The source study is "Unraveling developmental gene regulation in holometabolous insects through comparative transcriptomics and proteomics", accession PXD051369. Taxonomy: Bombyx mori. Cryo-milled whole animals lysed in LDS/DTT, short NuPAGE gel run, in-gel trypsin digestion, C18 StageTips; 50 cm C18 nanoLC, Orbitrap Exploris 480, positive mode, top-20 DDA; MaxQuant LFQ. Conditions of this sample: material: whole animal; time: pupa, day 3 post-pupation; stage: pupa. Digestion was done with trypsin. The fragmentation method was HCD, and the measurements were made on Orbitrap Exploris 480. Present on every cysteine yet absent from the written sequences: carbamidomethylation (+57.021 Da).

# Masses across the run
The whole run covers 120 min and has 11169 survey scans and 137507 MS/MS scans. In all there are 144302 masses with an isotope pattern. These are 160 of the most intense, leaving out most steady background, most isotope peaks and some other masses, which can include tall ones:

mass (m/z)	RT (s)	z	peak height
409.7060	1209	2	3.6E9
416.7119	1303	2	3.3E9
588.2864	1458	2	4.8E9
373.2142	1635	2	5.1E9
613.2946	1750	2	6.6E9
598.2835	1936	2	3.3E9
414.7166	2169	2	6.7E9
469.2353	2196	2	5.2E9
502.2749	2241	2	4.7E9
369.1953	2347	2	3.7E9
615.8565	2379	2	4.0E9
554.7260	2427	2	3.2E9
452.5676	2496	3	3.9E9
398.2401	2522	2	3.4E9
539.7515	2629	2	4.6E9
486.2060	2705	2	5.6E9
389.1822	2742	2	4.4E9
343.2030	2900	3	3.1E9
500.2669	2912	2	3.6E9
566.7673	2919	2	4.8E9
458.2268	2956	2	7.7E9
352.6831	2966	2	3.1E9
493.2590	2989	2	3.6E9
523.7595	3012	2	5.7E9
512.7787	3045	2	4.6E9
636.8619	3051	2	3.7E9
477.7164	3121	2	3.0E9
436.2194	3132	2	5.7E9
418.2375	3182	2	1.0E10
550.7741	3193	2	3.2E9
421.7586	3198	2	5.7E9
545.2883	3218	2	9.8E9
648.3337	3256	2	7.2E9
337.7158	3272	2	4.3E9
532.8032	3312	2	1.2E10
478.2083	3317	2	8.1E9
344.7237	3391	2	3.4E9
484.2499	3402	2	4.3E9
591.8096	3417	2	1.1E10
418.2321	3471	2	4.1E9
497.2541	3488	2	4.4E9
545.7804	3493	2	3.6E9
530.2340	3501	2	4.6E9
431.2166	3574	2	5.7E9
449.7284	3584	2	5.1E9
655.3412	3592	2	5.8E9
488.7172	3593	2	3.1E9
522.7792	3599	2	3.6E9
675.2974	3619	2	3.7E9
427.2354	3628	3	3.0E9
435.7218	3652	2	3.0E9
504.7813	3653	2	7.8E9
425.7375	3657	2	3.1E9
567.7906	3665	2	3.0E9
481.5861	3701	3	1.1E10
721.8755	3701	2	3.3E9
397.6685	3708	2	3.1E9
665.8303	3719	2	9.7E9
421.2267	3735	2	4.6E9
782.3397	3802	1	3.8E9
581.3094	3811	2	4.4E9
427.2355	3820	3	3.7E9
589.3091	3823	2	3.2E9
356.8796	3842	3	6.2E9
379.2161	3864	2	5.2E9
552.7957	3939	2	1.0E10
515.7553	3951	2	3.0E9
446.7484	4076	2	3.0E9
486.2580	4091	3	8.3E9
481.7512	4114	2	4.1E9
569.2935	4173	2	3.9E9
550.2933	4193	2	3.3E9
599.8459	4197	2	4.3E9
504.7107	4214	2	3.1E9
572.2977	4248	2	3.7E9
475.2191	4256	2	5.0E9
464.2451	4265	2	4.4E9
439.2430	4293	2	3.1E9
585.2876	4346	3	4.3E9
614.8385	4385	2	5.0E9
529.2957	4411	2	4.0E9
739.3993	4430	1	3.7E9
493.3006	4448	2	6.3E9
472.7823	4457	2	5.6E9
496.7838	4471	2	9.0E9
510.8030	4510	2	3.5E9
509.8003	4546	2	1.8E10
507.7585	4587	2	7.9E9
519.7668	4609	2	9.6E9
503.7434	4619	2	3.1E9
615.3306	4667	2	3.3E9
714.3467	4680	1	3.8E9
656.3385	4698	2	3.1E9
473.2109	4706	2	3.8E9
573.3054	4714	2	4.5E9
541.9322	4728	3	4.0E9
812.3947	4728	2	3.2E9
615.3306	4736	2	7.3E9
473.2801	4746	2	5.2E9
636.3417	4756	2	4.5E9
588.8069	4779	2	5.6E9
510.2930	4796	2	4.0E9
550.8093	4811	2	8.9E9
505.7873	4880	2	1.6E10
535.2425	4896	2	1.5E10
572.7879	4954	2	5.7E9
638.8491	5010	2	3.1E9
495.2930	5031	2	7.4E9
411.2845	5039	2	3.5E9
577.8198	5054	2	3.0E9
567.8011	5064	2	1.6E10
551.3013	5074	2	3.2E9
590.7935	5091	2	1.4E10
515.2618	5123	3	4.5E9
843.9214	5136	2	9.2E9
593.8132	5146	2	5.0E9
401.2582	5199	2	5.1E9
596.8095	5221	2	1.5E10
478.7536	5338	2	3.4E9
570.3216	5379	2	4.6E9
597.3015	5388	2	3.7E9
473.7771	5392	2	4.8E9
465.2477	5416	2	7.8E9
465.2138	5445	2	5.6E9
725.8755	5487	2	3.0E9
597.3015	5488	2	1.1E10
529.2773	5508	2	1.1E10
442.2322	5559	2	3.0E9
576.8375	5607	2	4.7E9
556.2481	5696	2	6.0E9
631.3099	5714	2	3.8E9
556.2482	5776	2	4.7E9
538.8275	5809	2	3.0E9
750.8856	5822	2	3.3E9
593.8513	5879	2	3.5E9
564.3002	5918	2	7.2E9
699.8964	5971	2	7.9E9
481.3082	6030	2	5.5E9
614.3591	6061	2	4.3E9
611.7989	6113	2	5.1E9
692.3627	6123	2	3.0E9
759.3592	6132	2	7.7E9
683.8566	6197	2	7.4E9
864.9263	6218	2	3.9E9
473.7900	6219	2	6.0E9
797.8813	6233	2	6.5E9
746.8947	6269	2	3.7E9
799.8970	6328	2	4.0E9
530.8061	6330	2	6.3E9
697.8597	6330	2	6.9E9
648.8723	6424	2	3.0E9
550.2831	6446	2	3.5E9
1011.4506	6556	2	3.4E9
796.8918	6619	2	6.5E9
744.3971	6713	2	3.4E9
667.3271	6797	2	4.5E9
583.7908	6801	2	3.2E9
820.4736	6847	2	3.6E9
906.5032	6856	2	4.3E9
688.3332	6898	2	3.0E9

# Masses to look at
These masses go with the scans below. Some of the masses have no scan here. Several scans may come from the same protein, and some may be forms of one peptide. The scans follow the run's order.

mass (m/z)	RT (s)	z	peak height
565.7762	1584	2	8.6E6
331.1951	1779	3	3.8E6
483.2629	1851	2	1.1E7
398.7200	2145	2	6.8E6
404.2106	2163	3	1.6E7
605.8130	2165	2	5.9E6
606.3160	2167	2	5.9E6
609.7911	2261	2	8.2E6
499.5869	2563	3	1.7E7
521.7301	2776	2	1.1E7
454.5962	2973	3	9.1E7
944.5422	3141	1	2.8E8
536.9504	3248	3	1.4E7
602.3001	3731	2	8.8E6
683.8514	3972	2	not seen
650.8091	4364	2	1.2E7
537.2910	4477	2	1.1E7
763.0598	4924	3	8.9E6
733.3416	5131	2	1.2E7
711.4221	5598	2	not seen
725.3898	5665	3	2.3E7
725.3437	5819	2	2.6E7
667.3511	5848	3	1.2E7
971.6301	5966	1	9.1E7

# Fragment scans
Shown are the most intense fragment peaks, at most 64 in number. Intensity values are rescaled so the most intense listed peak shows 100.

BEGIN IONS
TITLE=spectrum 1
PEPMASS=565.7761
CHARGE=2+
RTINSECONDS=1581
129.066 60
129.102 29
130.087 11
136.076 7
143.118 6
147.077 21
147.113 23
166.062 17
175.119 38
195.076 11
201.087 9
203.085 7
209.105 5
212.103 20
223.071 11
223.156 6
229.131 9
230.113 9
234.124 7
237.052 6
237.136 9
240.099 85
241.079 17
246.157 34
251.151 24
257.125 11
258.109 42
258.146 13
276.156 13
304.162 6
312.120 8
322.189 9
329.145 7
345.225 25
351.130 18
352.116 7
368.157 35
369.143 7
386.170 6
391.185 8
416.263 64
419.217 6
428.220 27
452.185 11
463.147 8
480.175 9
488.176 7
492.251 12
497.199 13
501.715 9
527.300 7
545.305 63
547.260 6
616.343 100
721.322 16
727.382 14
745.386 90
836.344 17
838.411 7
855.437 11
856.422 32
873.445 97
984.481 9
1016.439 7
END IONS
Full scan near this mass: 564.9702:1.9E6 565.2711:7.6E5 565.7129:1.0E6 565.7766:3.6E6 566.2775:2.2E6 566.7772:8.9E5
Match: EQQEAEAVAR
P(correct): 99%
Peak identities: 616.34: y6, 873.45: y8, 745.39: y7, 240.10: b2-H2O, 416.26: y4, 545.31: y5, 258.11: b2, 175.12: y1, 368.16: b3-H2O, 246.16: y2, 856.42: y8-NH3, 428.22: y8-H2O(2+), 345.23: y3, 241.08: b2-NH3, 727.38: y7-H2O, 497.20: b4-H2O, 492.25: y9-H2O(2+), 257.13: int(QQ), 855.44: y8-H2O, 984.48: y9-NH3, 229.13: y2-NH3, 230.11: a2, 201.09: int(EA), 527.30: y5-H2O, 369.14: b3-NH3, 329.15: int(QEA), 386.17: b3

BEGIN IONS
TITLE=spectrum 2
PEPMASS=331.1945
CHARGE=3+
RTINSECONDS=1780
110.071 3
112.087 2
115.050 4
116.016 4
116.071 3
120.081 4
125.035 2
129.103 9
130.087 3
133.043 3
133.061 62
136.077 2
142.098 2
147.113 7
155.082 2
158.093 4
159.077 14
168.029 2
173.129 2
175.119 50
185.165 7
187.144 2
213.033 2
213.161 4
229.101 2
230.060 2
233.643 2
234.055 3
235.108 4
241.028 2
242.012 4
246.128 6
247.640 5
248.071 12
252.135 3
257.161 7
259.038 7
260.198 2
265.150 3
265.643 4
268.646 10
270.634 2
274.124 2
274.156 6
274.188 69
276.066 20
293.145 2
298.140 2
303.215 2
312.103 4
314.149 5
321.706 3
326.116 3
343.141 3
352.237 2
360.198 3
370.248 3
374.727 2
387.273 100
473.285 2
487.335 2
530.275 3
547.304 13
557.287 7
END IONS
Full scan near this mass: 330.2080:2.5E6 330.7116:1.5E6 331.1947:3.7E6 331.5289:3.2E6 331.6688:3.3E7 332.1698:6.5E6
Match: DKFNALKR
P(correct): 90%
Peak identities: 175.12: y1, 158.09: y1-NH3, 120.08: F immonium, 303.22: y2, 112.09: R-NH3 immonium, 487.34: y4, 374.73: y6(2+)

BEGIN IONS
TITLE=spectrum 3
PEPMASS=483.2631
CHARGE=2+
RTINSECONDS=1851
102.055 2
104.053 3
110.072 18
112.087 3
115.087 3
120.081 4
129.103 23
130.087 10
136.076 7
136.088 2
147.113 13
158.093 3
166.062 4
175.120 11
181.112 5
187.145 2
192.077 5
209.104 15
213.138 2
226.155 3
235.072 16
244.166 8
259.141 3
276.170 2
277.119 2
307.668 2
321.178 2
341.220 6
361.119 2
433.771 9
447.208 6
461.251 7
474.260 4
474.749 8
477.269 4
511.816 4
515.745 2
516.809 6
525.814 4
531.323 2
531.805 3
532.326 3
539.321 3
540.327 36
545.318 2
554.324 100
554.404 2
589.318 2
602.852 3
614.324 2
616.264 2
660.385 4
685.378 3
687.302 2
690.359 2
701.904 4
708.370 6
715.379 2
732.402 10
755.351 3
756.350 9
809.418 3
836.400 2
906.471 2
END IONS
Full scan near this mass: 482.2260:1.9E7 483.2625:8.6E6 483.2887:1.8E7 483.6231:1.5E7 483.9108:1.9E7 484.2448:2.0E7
Match: RTPSFTTR
P(correct): 90%
Peak identities: 175.12: y1, 474.75: parent-NH3(2+), 708.37: y6, 474.26: parent-H2O(2+), 120.08: F immonium, 809.42: y7, 158.09: y1-NH3, 259.14: y2-NH3, 112.09: R-NH3 immonium, 276.17: y2, 589.32: b5, 690.36: b6
Probably mixed in: KYCAEIAHGVSSK, charge 3, m/z 483.91; its peaks: 147.11: y1, 321.18: y3, 477.27: y5, 614.32: y6, 836.40: b7

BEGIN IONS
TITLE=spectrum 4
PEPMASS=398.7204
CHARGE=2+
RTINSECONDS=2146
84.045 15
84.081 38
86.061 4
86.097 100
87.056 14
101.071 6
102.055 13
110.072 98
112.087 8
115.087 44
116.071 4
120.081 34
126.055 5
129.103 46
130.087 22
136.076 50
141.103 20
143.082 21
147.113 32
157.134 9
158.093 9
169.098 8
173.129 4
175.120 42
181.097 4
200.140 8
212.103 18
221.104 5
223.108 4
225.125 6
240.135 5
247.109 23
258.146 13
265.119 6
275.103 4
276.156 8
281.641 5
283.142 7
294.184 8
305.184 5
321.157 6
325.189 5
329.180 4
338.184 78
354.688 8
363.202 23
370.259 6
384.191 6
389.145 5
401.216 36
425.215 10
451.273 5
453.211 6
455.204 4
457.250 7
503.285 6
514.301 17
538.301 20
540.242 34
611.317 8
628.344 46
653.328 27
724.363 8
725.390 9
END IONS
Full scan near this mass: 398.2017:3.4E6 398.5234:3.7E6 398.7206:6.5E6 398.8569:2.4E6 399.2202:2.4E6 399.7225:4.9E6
Match: APNLPER
P(correct): 98%
Peak identities: 86.10: L/I immonium, 628.34: y5, 175.12: y1, 401.22: y3, 363.20: y6(2+), 141.10: a2, 514.30: y4, 84.05: E-H2O immonium, 87.06: N immonium, 102.06: E immonium, 158.09: y1-NH3, 725.39: y6, 611.32: y5-NH3, 112.09: R-NH3 immonium, 169.10: b2, 354.69: y6-NH3(2+), 283.14: b3, 384.19: y3-NH3, 325.19: int(PNL)
Probably mixed in: AALSDYR, charge 2, m/z 398.20; its peaks: 143.08: b2, 338.18: y2, 453.21: y3, 540.24: y4, 653.33: y5, 724.36: y6

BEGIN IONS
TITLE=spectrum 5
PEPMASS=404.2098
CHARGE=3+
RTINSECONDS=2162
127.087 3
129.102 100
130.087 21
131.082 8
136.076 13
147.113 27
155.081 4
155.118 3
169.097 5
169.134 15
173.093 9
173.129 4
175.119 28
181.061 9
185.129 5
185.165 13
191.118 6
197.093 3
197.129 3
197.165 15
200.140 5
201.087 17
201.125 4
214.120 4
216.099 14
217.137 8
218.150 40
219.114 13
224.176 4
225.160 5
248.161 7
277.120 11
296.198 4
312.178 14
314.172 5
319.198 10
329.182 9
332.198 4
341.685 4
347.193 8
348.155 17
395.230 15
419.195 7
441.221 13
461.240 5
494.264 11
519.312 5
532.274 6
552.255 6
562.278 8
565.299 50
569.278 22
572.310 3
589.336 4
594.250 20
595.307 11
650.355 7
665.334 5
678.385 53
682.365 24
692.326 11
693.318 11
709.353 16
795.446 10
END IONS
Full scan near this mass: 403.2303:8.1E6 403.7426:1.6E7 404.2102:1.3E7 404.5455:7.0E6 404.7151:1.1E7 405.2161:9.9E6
Match: SQAEILQEHR
P(correct): 99%
Peak identities: 175.12: y1, 682.37: y5, 569.28: y4, 312.18: y2, 216.10: b2, 441.22: y3, 795.45: y6, 552.26: y4-NH3, 665.33: y5-NH3, 341.69: y5(2+)
Probably mixed in: KLAFEAK, charge 2, m/z 403.74; its peaks: 147.11: y1, 218.15: y2, 347.19: y3, 494.26: y4, 565.30: y5, 589.34: b5, 678.39: y6

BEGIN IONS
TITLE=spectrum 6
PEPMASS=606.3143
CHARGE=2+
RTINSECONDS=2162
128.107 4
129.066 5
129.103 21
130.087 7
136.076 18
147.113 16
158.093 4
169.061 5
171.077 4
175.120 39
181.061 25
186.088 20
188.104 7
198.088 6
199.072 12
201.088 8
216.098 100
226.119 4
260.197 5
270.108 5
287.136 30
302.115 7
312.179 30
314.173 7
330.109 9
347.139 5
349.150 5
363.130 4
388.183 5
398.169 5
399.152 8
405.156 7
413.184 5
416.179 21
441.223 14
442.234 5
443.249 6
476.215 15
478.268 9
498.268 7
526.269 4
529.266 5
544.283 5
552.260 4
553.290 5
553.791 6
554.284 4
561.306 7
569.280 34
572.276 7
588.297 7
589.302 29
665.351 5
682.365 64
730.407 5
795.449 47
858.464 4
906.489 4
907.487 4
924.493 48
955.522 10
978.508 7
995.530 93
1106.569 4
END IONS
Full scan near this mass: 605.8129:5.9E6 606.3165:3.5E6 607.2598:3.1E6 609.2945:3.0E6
Match: SQAEILQEHR selected as M+1
P(correct): 99%
Peak identities: 216.10: b2, 995.53: y8, 682.37: y5, 924.49: y7, 795.45: y6, 175.12: y1, 569.28: y4, 287.14: b3, 312.18: y2, 416.18: b4, 441.22: y3, 199.07: b2-NH3, 399.15: b4-NH3, 201.09: int(AE), 498.27: y8(2+), 978.51: y8-NH3, 188.10: a2, 314.17: int(AEI), 553.79: y9-NH3(2+), 198.09: b2-H2O, 270.11: b3-NH3, 442.23: int(QAEI), 553.29: y9-H2O(2+), 388.18: a4, 529.27: b5, 398.17: b4-H2O, 158.09: y1-NH3, 1106.57: y9-NH3, 907.49: y7-H2O iso1, 906.49: y7-H2O

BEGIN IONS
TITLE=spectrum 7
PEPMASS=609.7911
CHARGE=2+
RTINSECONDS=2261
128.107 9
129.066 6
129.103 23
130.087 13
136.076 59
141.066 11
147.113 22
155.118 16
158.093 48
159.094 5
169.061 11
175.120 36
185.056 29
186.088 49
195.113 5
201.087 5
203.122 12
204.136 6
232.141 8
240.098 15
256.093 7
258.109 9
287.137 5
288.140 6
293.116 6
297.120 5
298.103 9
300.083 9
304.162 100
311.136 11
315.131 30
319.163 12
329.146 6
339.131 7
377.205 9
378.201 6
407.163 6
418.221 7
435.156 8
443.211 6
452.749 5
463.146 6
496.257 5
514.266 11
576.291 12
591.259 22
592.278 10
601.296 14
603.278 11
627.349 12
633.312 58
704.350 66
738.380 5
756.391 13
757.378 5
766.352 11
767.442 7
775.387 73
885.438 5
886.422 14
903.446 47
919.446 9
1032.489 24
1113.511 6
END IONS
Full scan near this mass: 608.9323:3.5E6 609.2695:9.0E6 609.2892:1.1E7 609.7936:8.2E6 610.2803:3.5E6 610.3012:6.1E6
Match: NAEQAAGGTWGR selected as M+1
P(correct): 99%
Peak identities: 775.39: y8, 704.35: y7, 633.31: y6, 186.09: b2, 158.09: a2, 903.45: y9, 175.12: y1, 315.13: b3, 1032.49: y10, 240.10: int(EQ-H2O), 886.42: y9-NH3, 576.29: y5, 311.14: int(AEQ-H2O), 169.06: b2-NH3, 298.10: b3-NH3, 258.11: int(EQ), 232.14: y2, 418.22: y3, 329.15: int(AEQ), 129.07: int(AG), 757.38: y8-H2O, 297.12: b3-H2O, 159.09: W immonium, 885.44: y9-H2O, 287.14: a3, 201.09: int(AE)

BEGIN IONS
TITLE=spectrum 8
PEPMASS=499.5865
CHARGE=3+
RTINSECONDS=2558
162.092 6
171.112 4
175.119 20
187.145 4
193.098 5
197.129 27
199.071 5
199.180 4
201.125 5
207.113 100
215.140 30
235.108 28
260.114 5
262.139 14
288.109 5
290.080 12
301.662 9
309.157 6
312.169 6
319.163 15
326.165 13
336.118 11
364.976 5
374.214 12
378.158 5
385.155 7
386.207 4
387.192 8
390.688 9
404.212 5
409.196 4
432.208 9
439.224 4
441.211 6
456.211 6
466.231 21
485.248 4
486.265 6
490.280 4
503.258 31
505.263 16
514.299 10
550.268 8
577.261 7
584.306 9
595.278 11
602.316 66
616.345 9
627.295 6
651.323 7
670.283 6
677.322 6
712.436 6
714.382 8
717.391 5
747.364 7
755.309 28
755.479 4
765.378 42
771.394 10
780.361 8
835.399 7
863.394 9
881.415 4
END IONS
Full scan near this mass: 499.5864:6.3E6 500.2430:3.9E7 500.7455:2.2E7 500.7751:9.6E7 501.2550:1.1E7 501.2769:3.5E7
Match: HRDLEETIEAQR
P(correct): 99%
Peak identities: 503.26: y4, 175.12: y1, 326.17: b5(2+), 374.21: y3, 616.35: y5, 390.69: b6(2+), 432.21: b7-H2O(2+), 780.36: b6, 651.32: b5, 441.21: b7(2+), 717.39: y6, 409.20: b3, 881.42: b7, 485.25: y4-H2O

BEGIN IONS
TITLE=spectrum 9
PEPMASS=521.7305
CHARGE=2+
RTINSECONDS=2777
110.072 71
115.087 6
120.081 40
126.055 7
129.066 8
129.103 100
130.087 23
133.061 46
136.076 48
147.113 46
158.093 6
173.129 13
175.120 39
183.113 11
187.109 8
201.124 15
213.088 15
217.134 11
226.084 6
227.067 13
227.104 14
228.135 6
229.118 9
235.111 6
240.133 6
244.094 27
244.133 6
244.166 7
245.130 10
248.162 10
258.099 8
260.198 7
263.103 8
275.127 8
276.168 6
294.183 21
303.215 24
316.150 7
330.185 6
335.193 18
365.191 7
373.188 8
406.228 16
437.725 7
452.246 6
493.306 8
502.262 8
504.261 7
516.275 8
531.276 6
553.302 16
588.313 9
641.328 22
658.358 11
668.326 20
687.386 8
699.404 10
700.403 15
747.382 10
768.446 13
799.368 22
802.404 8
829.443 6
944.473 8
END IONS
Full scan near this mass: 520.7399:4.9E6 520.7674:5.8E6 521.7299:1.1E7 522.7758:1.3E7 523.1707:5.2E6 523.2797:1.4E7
Match: DQMDFASTK
P(correct): 99%
Peak identities: 129.10: y1-H2O, 147.11: y1, 120.08: F immonium, 244.09: b2, 130.09: y1-NH3, 799.37: y7, 668.33: y6, 335.19: y3, 406.23: y4, 553.30: y5, 227.07: b2-NH3, 248.16: y2, 226.08: b2-H2O

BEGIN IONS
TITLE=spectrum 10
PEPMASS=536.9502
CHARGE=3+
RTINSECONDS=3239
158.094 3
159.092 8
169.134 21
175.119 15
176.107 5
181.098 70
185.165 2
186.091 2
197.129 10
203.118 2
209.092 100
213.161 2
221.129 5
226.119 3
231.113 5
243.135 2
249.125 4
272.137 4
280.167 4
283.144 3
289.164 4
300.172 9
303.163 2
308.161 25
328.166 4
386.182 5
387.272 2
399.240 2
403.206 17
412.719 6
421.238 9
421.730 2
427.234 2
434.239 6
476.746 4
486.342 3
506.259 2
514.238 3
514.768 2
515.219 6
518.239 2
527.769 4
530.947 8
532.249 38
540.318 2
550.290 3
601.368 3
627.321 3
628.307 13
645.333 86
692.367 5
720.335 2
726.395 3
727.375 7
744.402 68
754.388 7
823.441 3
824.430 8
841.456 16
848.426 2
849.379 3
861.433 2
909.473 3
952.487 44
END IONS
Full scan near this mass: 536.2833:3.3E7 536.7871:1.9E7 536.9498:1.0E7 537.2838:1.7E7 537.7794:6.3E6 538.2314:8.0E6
Match: QPPREEEAADVVLR
P(correct): 60%
Peak identities: 209.09: b2-NH3, 175.12: y1, 530.95: parent-H2O(3+), 692.37: y12(2+), 158.09: y1-NH3, 601.37: y5, 486.34: y4, 226.12: b2, 849.38: b7-NH3, 387.27: y3, 720.34: b6-NH3

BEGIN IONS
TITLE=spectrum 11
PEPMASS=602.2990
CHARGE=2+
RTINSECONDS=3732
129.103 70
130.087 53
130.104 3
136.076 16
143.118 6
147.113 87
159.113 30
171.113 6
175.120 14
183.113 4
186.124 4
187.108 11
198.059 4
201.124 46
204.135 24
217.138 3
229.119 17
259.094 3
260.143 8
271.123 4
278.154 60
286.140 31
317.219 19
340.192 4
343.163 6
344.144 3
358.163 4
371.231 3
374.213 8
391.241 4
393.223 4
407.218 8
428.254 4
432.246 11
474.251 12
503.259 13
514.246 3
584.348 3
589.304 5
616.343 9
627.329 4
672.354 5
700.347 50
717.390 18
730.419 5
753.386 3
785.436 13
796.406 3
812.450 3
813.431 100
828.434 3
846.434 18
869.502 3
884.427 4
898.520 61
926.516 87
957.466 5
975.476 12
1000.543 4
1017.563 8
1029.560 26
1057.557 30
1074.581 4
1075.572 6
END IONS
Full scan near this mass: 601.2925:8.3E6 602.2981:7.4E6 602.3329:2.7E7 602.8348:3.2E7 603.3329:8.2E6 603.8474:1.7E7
Compared with scan 8, this peptide measures about 293.15 Da lighter. Recurring here: that scan's y1, y3, y4, y5 and y6. Moved by the same mass: scan 8's b5 to 358.16 (b3 here).
Match: DLEETIEAQR
P(correct): 90%
Peak identities: 201.12: a2, 717.39: y6, 846.43: y7, 229.12: b2, 175.12: y1, 503.26: y4, 975.48: y8, 616.34: y5, 374.21: y3, 957.47: y8-H2O, 358.16: b3

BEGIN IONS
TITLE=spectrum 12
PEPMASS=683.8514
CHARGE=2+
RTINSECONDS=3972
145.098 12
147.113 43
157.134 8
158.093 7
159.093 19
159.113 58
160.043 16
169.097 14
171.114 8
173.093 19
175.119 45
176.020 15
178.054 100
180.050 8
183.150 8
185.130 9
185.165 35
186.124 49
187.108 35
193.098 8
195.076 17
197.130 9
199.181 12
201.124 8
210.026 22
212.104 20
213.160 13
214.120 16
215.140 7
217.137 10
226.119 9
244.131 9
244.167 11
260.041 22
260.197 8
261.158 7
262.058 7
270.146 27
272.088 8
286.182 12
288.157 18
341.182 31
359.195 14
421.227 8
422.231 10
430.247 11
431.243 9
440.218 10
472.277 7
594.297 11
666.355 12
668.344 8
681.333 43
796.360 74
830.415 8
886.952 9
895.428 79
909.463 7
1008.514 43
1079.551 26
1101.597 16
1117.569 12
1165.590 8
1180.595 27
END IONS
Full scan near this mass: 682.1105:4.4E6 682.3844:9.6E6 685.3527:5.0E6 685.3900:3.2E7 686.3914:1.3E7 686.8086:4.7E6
Match: SVTALVDSYQQR
P(correct): 99%
Peak identities: 895.43: y7, 796.36: y6, 159.11: a2, 175.12: y1, 1008.51: y8, 681.33: y5, 187.11: b2, 185.17: int(LV-CO), 341.18: b4-H2O, 270.15: b3-H2O, 1180.60: y10, 1079.55: y9, 173.09: int(TA), 288.16: b3, 359.20: b4, 169.10: b2-H2O, 213.16: int(LV), 145.10: int(TA-CO), 594.30: y4, 185.13: int(AL), 157.13: int(AL-CO), 201.12: int(VT), 158.09: y1-NH3, 472.28: b5

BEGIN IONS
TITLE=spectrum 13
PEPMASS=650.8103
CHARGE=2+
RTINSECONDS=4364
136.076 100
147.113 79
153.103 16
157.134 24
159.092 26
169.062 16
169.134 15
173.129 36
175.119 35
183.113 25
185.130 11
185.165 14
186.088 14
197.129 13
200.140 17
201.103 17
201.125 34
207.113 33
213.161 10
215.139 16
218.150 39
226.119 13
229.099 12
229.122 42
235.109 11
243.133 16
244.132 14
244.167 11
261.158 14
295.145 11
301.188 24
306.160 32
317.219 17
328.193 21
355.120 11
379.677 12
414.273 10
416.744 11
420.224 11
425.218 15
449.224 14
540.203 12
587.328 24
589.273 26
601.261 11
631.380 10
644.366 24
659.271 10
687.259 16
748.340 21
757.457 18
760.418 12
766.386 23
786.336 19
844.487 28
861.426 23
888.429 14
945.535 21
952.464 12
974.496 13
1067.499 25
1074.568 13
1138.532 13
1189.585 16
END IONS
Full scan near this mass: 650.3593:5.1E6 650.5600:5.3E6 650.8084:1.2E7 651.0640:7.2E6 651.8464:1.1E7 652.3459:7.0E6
Match: unassigned

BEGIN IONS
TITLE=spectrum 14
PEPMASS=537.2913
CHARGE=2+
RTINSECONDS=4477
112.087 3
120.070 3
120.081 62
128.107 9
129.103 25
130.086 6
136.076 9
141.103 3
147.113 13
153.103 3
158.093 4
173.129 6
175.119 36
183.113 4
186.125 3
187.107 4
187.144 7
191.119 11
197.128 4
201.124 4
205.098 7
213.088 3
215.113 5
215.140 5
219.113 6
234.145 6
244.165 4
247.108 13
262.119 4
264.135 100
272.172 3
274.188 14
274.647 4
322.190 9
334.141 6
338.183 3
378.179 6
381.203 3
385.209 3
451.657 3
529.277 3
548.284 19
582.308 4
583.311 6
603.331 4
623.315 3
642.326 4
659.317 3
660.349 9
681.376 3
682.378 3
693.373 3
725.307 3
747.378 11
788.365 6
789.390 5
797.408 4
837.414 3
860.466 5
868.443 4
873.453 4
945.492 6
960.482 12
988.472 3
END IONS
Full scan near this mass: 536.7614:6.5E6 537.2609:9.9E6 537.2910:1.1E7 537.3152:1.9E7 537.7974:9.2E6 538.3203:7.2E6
Match: KGVFGGFFSK
P(correct): 99%
Peak identities: 120.08: F immonium, 129.10: y1-H2O, 147.11: y1, 130.09: y1-NH3, 945.49: y9, 234.15: y2, 789.39: y7, 642.33: y6, 262.12: int(FGG), 693.37: b7, 186.13: b2, 529.28: b6-NH3, 338.18: b7-H2O(2+)

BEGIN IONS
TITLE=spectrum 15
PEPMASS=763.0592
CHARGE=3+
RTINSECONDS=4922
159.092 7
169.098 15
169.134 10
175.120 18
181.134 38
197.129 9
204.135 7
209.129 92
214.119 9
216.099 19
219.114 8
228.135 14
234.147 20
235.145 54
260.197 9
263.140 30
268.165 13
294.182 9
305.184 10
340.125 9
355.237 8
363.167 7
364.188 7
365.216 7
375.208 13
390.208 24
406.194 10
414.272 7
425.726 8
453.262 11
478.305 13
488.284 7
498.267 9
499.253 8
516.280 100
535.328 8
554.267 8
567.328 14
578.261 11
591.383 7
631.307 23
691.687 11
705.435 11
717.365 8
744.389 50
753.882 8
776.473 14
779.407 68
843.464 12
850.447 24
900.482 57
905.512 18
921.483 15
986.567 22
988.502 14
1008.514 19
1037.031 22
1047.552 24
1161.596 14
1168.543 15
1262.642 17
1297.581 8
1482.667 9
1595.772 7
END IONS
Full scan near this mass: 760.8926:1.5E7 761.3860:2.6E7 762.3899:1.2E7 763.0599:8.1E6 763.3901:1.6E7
Match: AAAPPVAILNAECSAAPDYTKR selected as M+1
P(correct): 99%
Peak identities: 779.41: y6, 390.21: y6(2+), 850.45: y7, 1037.03: y19(2+), 1008.51: y9, 175.12: y1, 1168.54: y10, 921.48: y8, 567.33: y4, 988.50: y18(2+), 478.31: int(PPVAI), 268.17: int(PVA), 691.69: y19(3+), 1482.67: y13, 214.12: b3, 294.18: int(PPV), 425.73: y7(2+), 1297.58: y11

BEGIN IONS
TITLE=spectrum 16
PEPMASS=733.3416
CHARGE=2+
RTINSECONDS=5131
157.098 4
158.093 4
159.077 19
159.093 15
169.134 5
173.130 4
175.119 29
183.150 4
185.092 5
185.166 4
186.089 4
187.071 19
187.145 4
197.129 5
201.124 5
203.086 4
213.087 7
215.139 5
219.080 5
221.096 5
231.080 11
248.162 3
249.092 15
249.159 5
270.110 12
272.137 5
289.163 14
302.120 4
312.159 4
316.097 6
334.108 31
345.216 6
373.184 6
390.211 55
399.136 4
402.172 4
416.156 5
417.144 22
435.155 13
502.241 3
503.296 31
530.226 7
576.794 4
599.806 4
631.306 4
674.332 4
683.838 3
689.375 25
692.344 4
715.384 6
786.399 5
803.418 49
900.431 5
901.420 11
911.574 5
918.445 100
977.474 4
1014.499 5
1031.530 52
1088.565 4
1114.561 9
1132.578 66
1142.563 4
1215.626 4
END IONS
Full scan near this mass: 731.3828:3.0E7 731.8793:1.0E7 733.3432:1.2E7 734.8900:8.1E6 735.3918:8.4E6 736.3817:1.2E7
Match: DAM(ox)TLDNWITNR
P(correct): 99%
Peak identities: 918.45: y7, 1132.58: y9, 390.21: y3, 1031.53: y8, 803.42: y6, 503.30: y4, 334.11: b3, 175.12: y1, 689.38: y5, 417.14: b4-H2O, 159.08: a2, 187.07: b2, 159.09: W immonium, 249.09: int(M(ox)T), 289.16: y2, 435.16: b4, 270.11: b3-CH4SO, 231.08: int(M(ox)T-H2O), 901.42: y7-NH3, 1114.56: y9-H2O, 530.23: b5-H2O, 373.18: y3-NH3, 316.10: b3-H2O, 221.10: int(M(ox)T-CO), 272.14: y2-NH3, 416.16: int(DNW), 215.14: int(TL), 786.40: y6-NH3, 1014.50: y8-NH3, 219.08: int(AM(ox)), 197.13: int(TL-H2O), 900.43: y7-H2O, 631.31: y10-H2O(2+), 187.15: int(TL-CO), 158.09: y1-NH3

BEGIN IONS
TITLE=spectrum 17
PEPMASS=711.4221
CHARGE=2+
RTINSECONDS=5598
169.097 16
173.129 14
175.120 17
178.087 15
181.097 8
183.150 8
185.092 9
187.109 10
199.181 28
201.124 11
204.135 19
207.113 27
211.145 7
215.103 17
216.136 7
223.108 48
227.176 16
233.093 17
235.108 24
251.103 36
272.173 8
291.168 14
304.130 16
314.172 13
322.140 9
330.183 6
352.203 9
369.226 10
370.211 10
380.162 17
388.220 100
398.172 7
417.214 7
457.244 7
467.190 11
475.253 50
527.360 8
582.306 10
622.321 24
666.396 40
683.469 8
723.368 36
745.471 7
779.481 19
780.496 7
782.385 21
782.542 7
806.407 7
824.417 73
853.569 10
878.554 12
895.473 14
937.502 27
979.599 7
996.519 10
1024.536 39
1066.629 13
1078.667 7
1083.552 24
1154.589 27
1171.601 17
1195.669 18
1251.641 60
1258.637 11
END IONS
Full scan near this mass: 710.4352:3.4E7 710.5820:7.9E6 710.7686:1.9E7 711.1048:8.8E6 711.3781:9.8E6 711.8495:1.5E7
Match: LIESTVLPSLPPR
P(correct): 99%
Peak identities: 666.40: y6, 199.18: a2, 779.48: y7, 1195.67: y11, 175.12: y1, 227.18: b2, 1066.63: y10, 878.55: y8, 369.23: y3, 352.20: y3-NH3, 272.17: y2, 979.60: y9

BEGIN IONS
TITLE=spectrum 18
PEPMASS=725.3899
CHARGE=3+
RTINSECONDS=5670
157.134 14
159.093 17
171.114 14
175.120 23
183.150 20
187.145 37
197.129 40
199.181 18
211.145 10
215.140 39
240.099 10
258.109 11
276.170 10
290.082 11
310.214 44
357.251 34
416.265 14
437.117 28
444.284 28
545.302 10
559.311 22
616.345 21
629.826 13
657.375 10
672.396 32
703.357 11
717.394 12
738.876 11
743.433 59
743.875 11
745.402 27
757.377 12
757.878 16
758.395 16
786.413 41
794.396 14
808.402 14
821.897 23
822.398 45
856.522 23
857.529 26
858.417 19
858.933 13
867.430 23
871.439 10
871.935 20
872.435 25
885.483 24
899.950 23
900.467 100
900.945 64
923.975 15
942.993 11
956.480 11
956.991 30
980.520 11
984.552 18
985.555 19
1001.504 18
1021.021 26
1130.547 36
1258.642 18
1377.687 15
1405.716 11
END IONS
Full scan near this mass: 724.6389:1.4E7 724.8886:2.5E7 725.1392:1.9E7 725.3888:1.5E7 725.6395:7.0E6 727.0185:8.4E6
Against scan 1, the neutral mass is about 1043.61 Da heavier. Shared peaks include that scan's y1, y4, y5 and y6.
Match: ITLIEQAFKEQQEAEAVAR
P(correct): 99%
Peak identities: 310.21: b3-H2O, 197.13: b2-H2O, 215.14: b2, 187.15: a2, 1130.55: y10, 872.44: b15-NH3(2+) iso2, 175.12: y1, 867.43: y15(2+), 616.35: y6, 871.94: b15-NH3(2+) iso1, 858.42: y15-H2O(2+), 1001.50: y9, 1258.64: y11, 923.98: y16(2+), 794.40: y14-NH3(2+), 416.27: y4, 629.83: y11(2+), 980.52: y17(2+), 703.36: y12(2+), 738.88: y13(2+), 1405.72: y12, 956.48: b17-NH3(2+), 545.30: y5, 871.44: b15-NH3(2+)
Probably mixed in: RTQLTGEVVYNDHEVGLQIALDSPIK, charge 4, m/z 724.64; its peaks: 357.25: y3, 444.28: y4, 559.31: y5, 657.38: b6, 672.40: y6, 743.43: y7, 786.41: b7, 856.52: y8, 885.48: b8, 984.55: b9

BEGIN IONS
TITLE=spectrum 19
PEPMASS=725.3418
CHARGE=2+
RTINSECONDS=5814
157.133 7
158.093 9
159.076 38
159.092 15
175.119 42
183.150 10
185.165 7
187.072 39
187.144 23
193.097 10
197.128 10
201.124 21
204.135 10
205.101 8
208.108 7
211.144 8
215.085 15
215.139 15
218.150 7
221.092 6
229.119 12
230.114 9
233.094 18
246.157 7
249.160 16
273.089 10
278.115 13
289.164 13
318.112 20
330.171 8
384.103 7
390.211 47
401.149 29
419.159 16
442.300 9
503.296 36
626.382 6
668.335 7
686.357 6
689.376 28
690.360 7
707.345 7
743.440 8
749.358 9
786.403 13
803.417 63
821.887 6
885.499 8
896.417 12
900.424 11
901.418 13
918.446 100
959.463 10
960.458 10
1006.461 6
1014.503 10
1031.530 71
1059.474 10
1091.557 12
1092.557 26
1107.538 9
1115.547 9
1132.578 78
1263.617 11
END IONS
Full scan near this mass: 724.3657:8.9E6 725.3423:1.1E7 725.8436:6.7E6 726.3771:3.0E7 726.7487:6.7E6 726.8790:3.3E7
Against scan 16, this peptide measures about 16.00 Da lighter. Shared peaks include scan 16's y2, y3, y4, y5, y6, y7, y8 and y9. Moved by the same mass: that scan's b3 to 318.11, b4 to 419.16.
Match: DAMTLDNWITNR
P(correct): 99%
Peak identities: 918.45: y7, 1132.58: y9, 1031.53: y8, 803.42: y6, 390.21: y3, 175.12: y1, 187.07: b2, 159.08: a2, 503.30: y4, 401.15: b4-H2O, 689.38: y5, 187.14: int(TL-CO), 201.12: int(LD-CO), 318.11: b3, 233.09: int(MT), 419.16: b4, 159.09: W immonium, 215.14: int(TL), 215.09: int(MT-H2O), 289.16: y2, 901.42: y7-NH3, 229.12: int(LD), 1263.62: y10, 1014.50: y8-NH3, 197.13: int(TL-H2O), 1115.55: y9-NH3, 158.09: y1-NH3, 205.10: int(MT-CO)

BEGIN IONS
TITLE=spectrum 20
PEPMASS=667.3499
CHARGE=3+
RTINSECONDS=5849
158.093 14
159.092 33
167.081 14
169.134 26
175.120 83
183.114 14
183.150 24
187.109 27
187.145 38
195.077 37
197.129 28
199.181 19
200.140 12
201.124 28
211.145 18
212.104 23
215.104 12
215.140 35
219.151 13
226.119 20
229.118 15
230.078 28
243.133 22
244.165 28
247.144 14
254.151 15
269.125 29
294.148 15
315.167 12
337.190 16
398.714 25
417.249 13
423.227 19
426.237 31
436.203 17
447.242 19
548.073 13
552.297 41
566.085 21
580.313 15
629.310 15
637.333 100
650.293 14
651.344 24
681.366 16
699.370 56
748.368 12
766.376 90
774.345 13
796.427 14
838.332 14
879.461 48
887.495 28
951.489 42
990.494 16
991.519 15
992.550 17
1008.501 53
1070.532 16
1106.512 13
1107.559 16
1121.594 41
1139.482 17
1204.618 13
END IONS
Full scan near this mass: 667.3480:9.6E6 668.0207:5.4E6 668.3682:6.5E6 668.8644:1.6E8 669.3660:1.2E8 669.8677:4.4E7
Match: GGDIDKLPPVEIEGYLER
P(correct): 99%
Peak identities: 637.33: y5, 766.38: y6, 175.12: y1, 699.37: b7, 1008.50: y8, 879.46: y7, 1121.59: b11, 552.30: b11-H2O(2+), 215.14: int(EI-CO), 230.08: b3, 201.12: int(DI-CO), 197.13: int(PV), 169.13: int(PV-CO), 398.71: b8(2+), 183.15: int(LP-CO), 651.34: y11(2+), 243.13: int(EI), 423.23: int(PPVE), 447.24: b9(2+), 211.15: int(LP), 992.55: b10, 1107.56: y9, 681.37: b7-H2O, 990.49: y8-H2O, 229.12: int(DI), 580.31: y4, 158.09: y1-NH3, 796.43: b8, 1204.62: y10, 417.25: y3, 748.37: y6-H2O

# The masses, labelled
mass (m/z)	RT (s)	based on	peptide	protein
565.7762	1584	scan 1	EQQEAEAVAR	Karst (A0A8R2M7B4)
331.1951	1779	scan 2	DKFNALKR	Karst (A0A8R2M7B4)
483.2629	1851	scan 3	RTPSFTTR	Karst (A0A8R2M7B4)
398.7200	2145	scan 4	APNLPER	Karst (A0A8R2M7B4)
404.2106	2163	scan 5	SQAEILQEHR	Karst (A0A8R2M7B4)
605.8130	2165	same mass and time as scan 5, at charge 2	SQAEILQEHR	Karst (A0A8R2M7B4)
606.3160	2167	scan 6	SQAEILQEHR selected as M+1	Karst (A0A8R2M7B4)
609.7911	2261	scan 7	NAEQAAGGTWGR selected as M+1	Karst (A0A8R2M7B4)
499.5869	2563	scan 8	HRDLEETIEAQR	Karst (A0A8R2M7B4)
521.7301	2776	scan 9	DQMDFASTK	Karst (A0A8R2M7B4)
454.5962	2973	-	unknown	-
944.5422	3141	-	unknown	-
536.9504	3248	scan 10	QPPREEEAADVVLR (uncertain)	Karst (A0A8R2M7B4), if the peptide is right
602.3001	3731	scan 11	DLEETIEAQR	Karst (A0A8R2M7B4)
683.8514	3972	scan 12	SVTALVDSYQQR	Karst (A0A8R2M7B4)
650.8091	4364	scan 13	unknown	-
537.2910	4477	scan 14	KGVFGGFFSK	Karst (A0A8R2M7B4)
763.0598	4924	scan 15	AAAPPVAILNAECSAAPDYTKR selected as M+1	Karst (A0A8R2M7B4)
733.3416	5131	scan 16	DAM(ox)TLDNWITNR	Karst (A0A8R2M7B4)
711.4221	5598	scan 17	LIESTVLPSLPPR	Karst (A0A8R2M7B4)
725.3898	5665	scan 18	ITLIEQAFKEQQEAEAVAR	Karst (A0A8R2M7B4)
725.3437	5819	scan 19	DAMTLDNWITNR	Karst (A0A8R2M7B4)
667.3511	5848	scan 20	GGDIDKLPPVEIEGYLER	Karst (A0A8R2M7B4)
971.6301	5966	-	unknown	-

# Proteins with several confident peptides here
- Scans 1, 2, 3, 4, 5, 6, 7, 8, 9, 11, 12, 14, 15, 16, 17, 18, 19 and 20: 16 peptides of Karst (A0A8R2M7B4). These scans cover residues 3539-3550, 3573-3611, 3692-3699, 3710-3727, 3760-3790, 3873-3882, 3904-3916, 3931-3942, 3991-3997, 4008-4019 and 4106-4115 of its 4123 residues. Scan 10 may belong here too.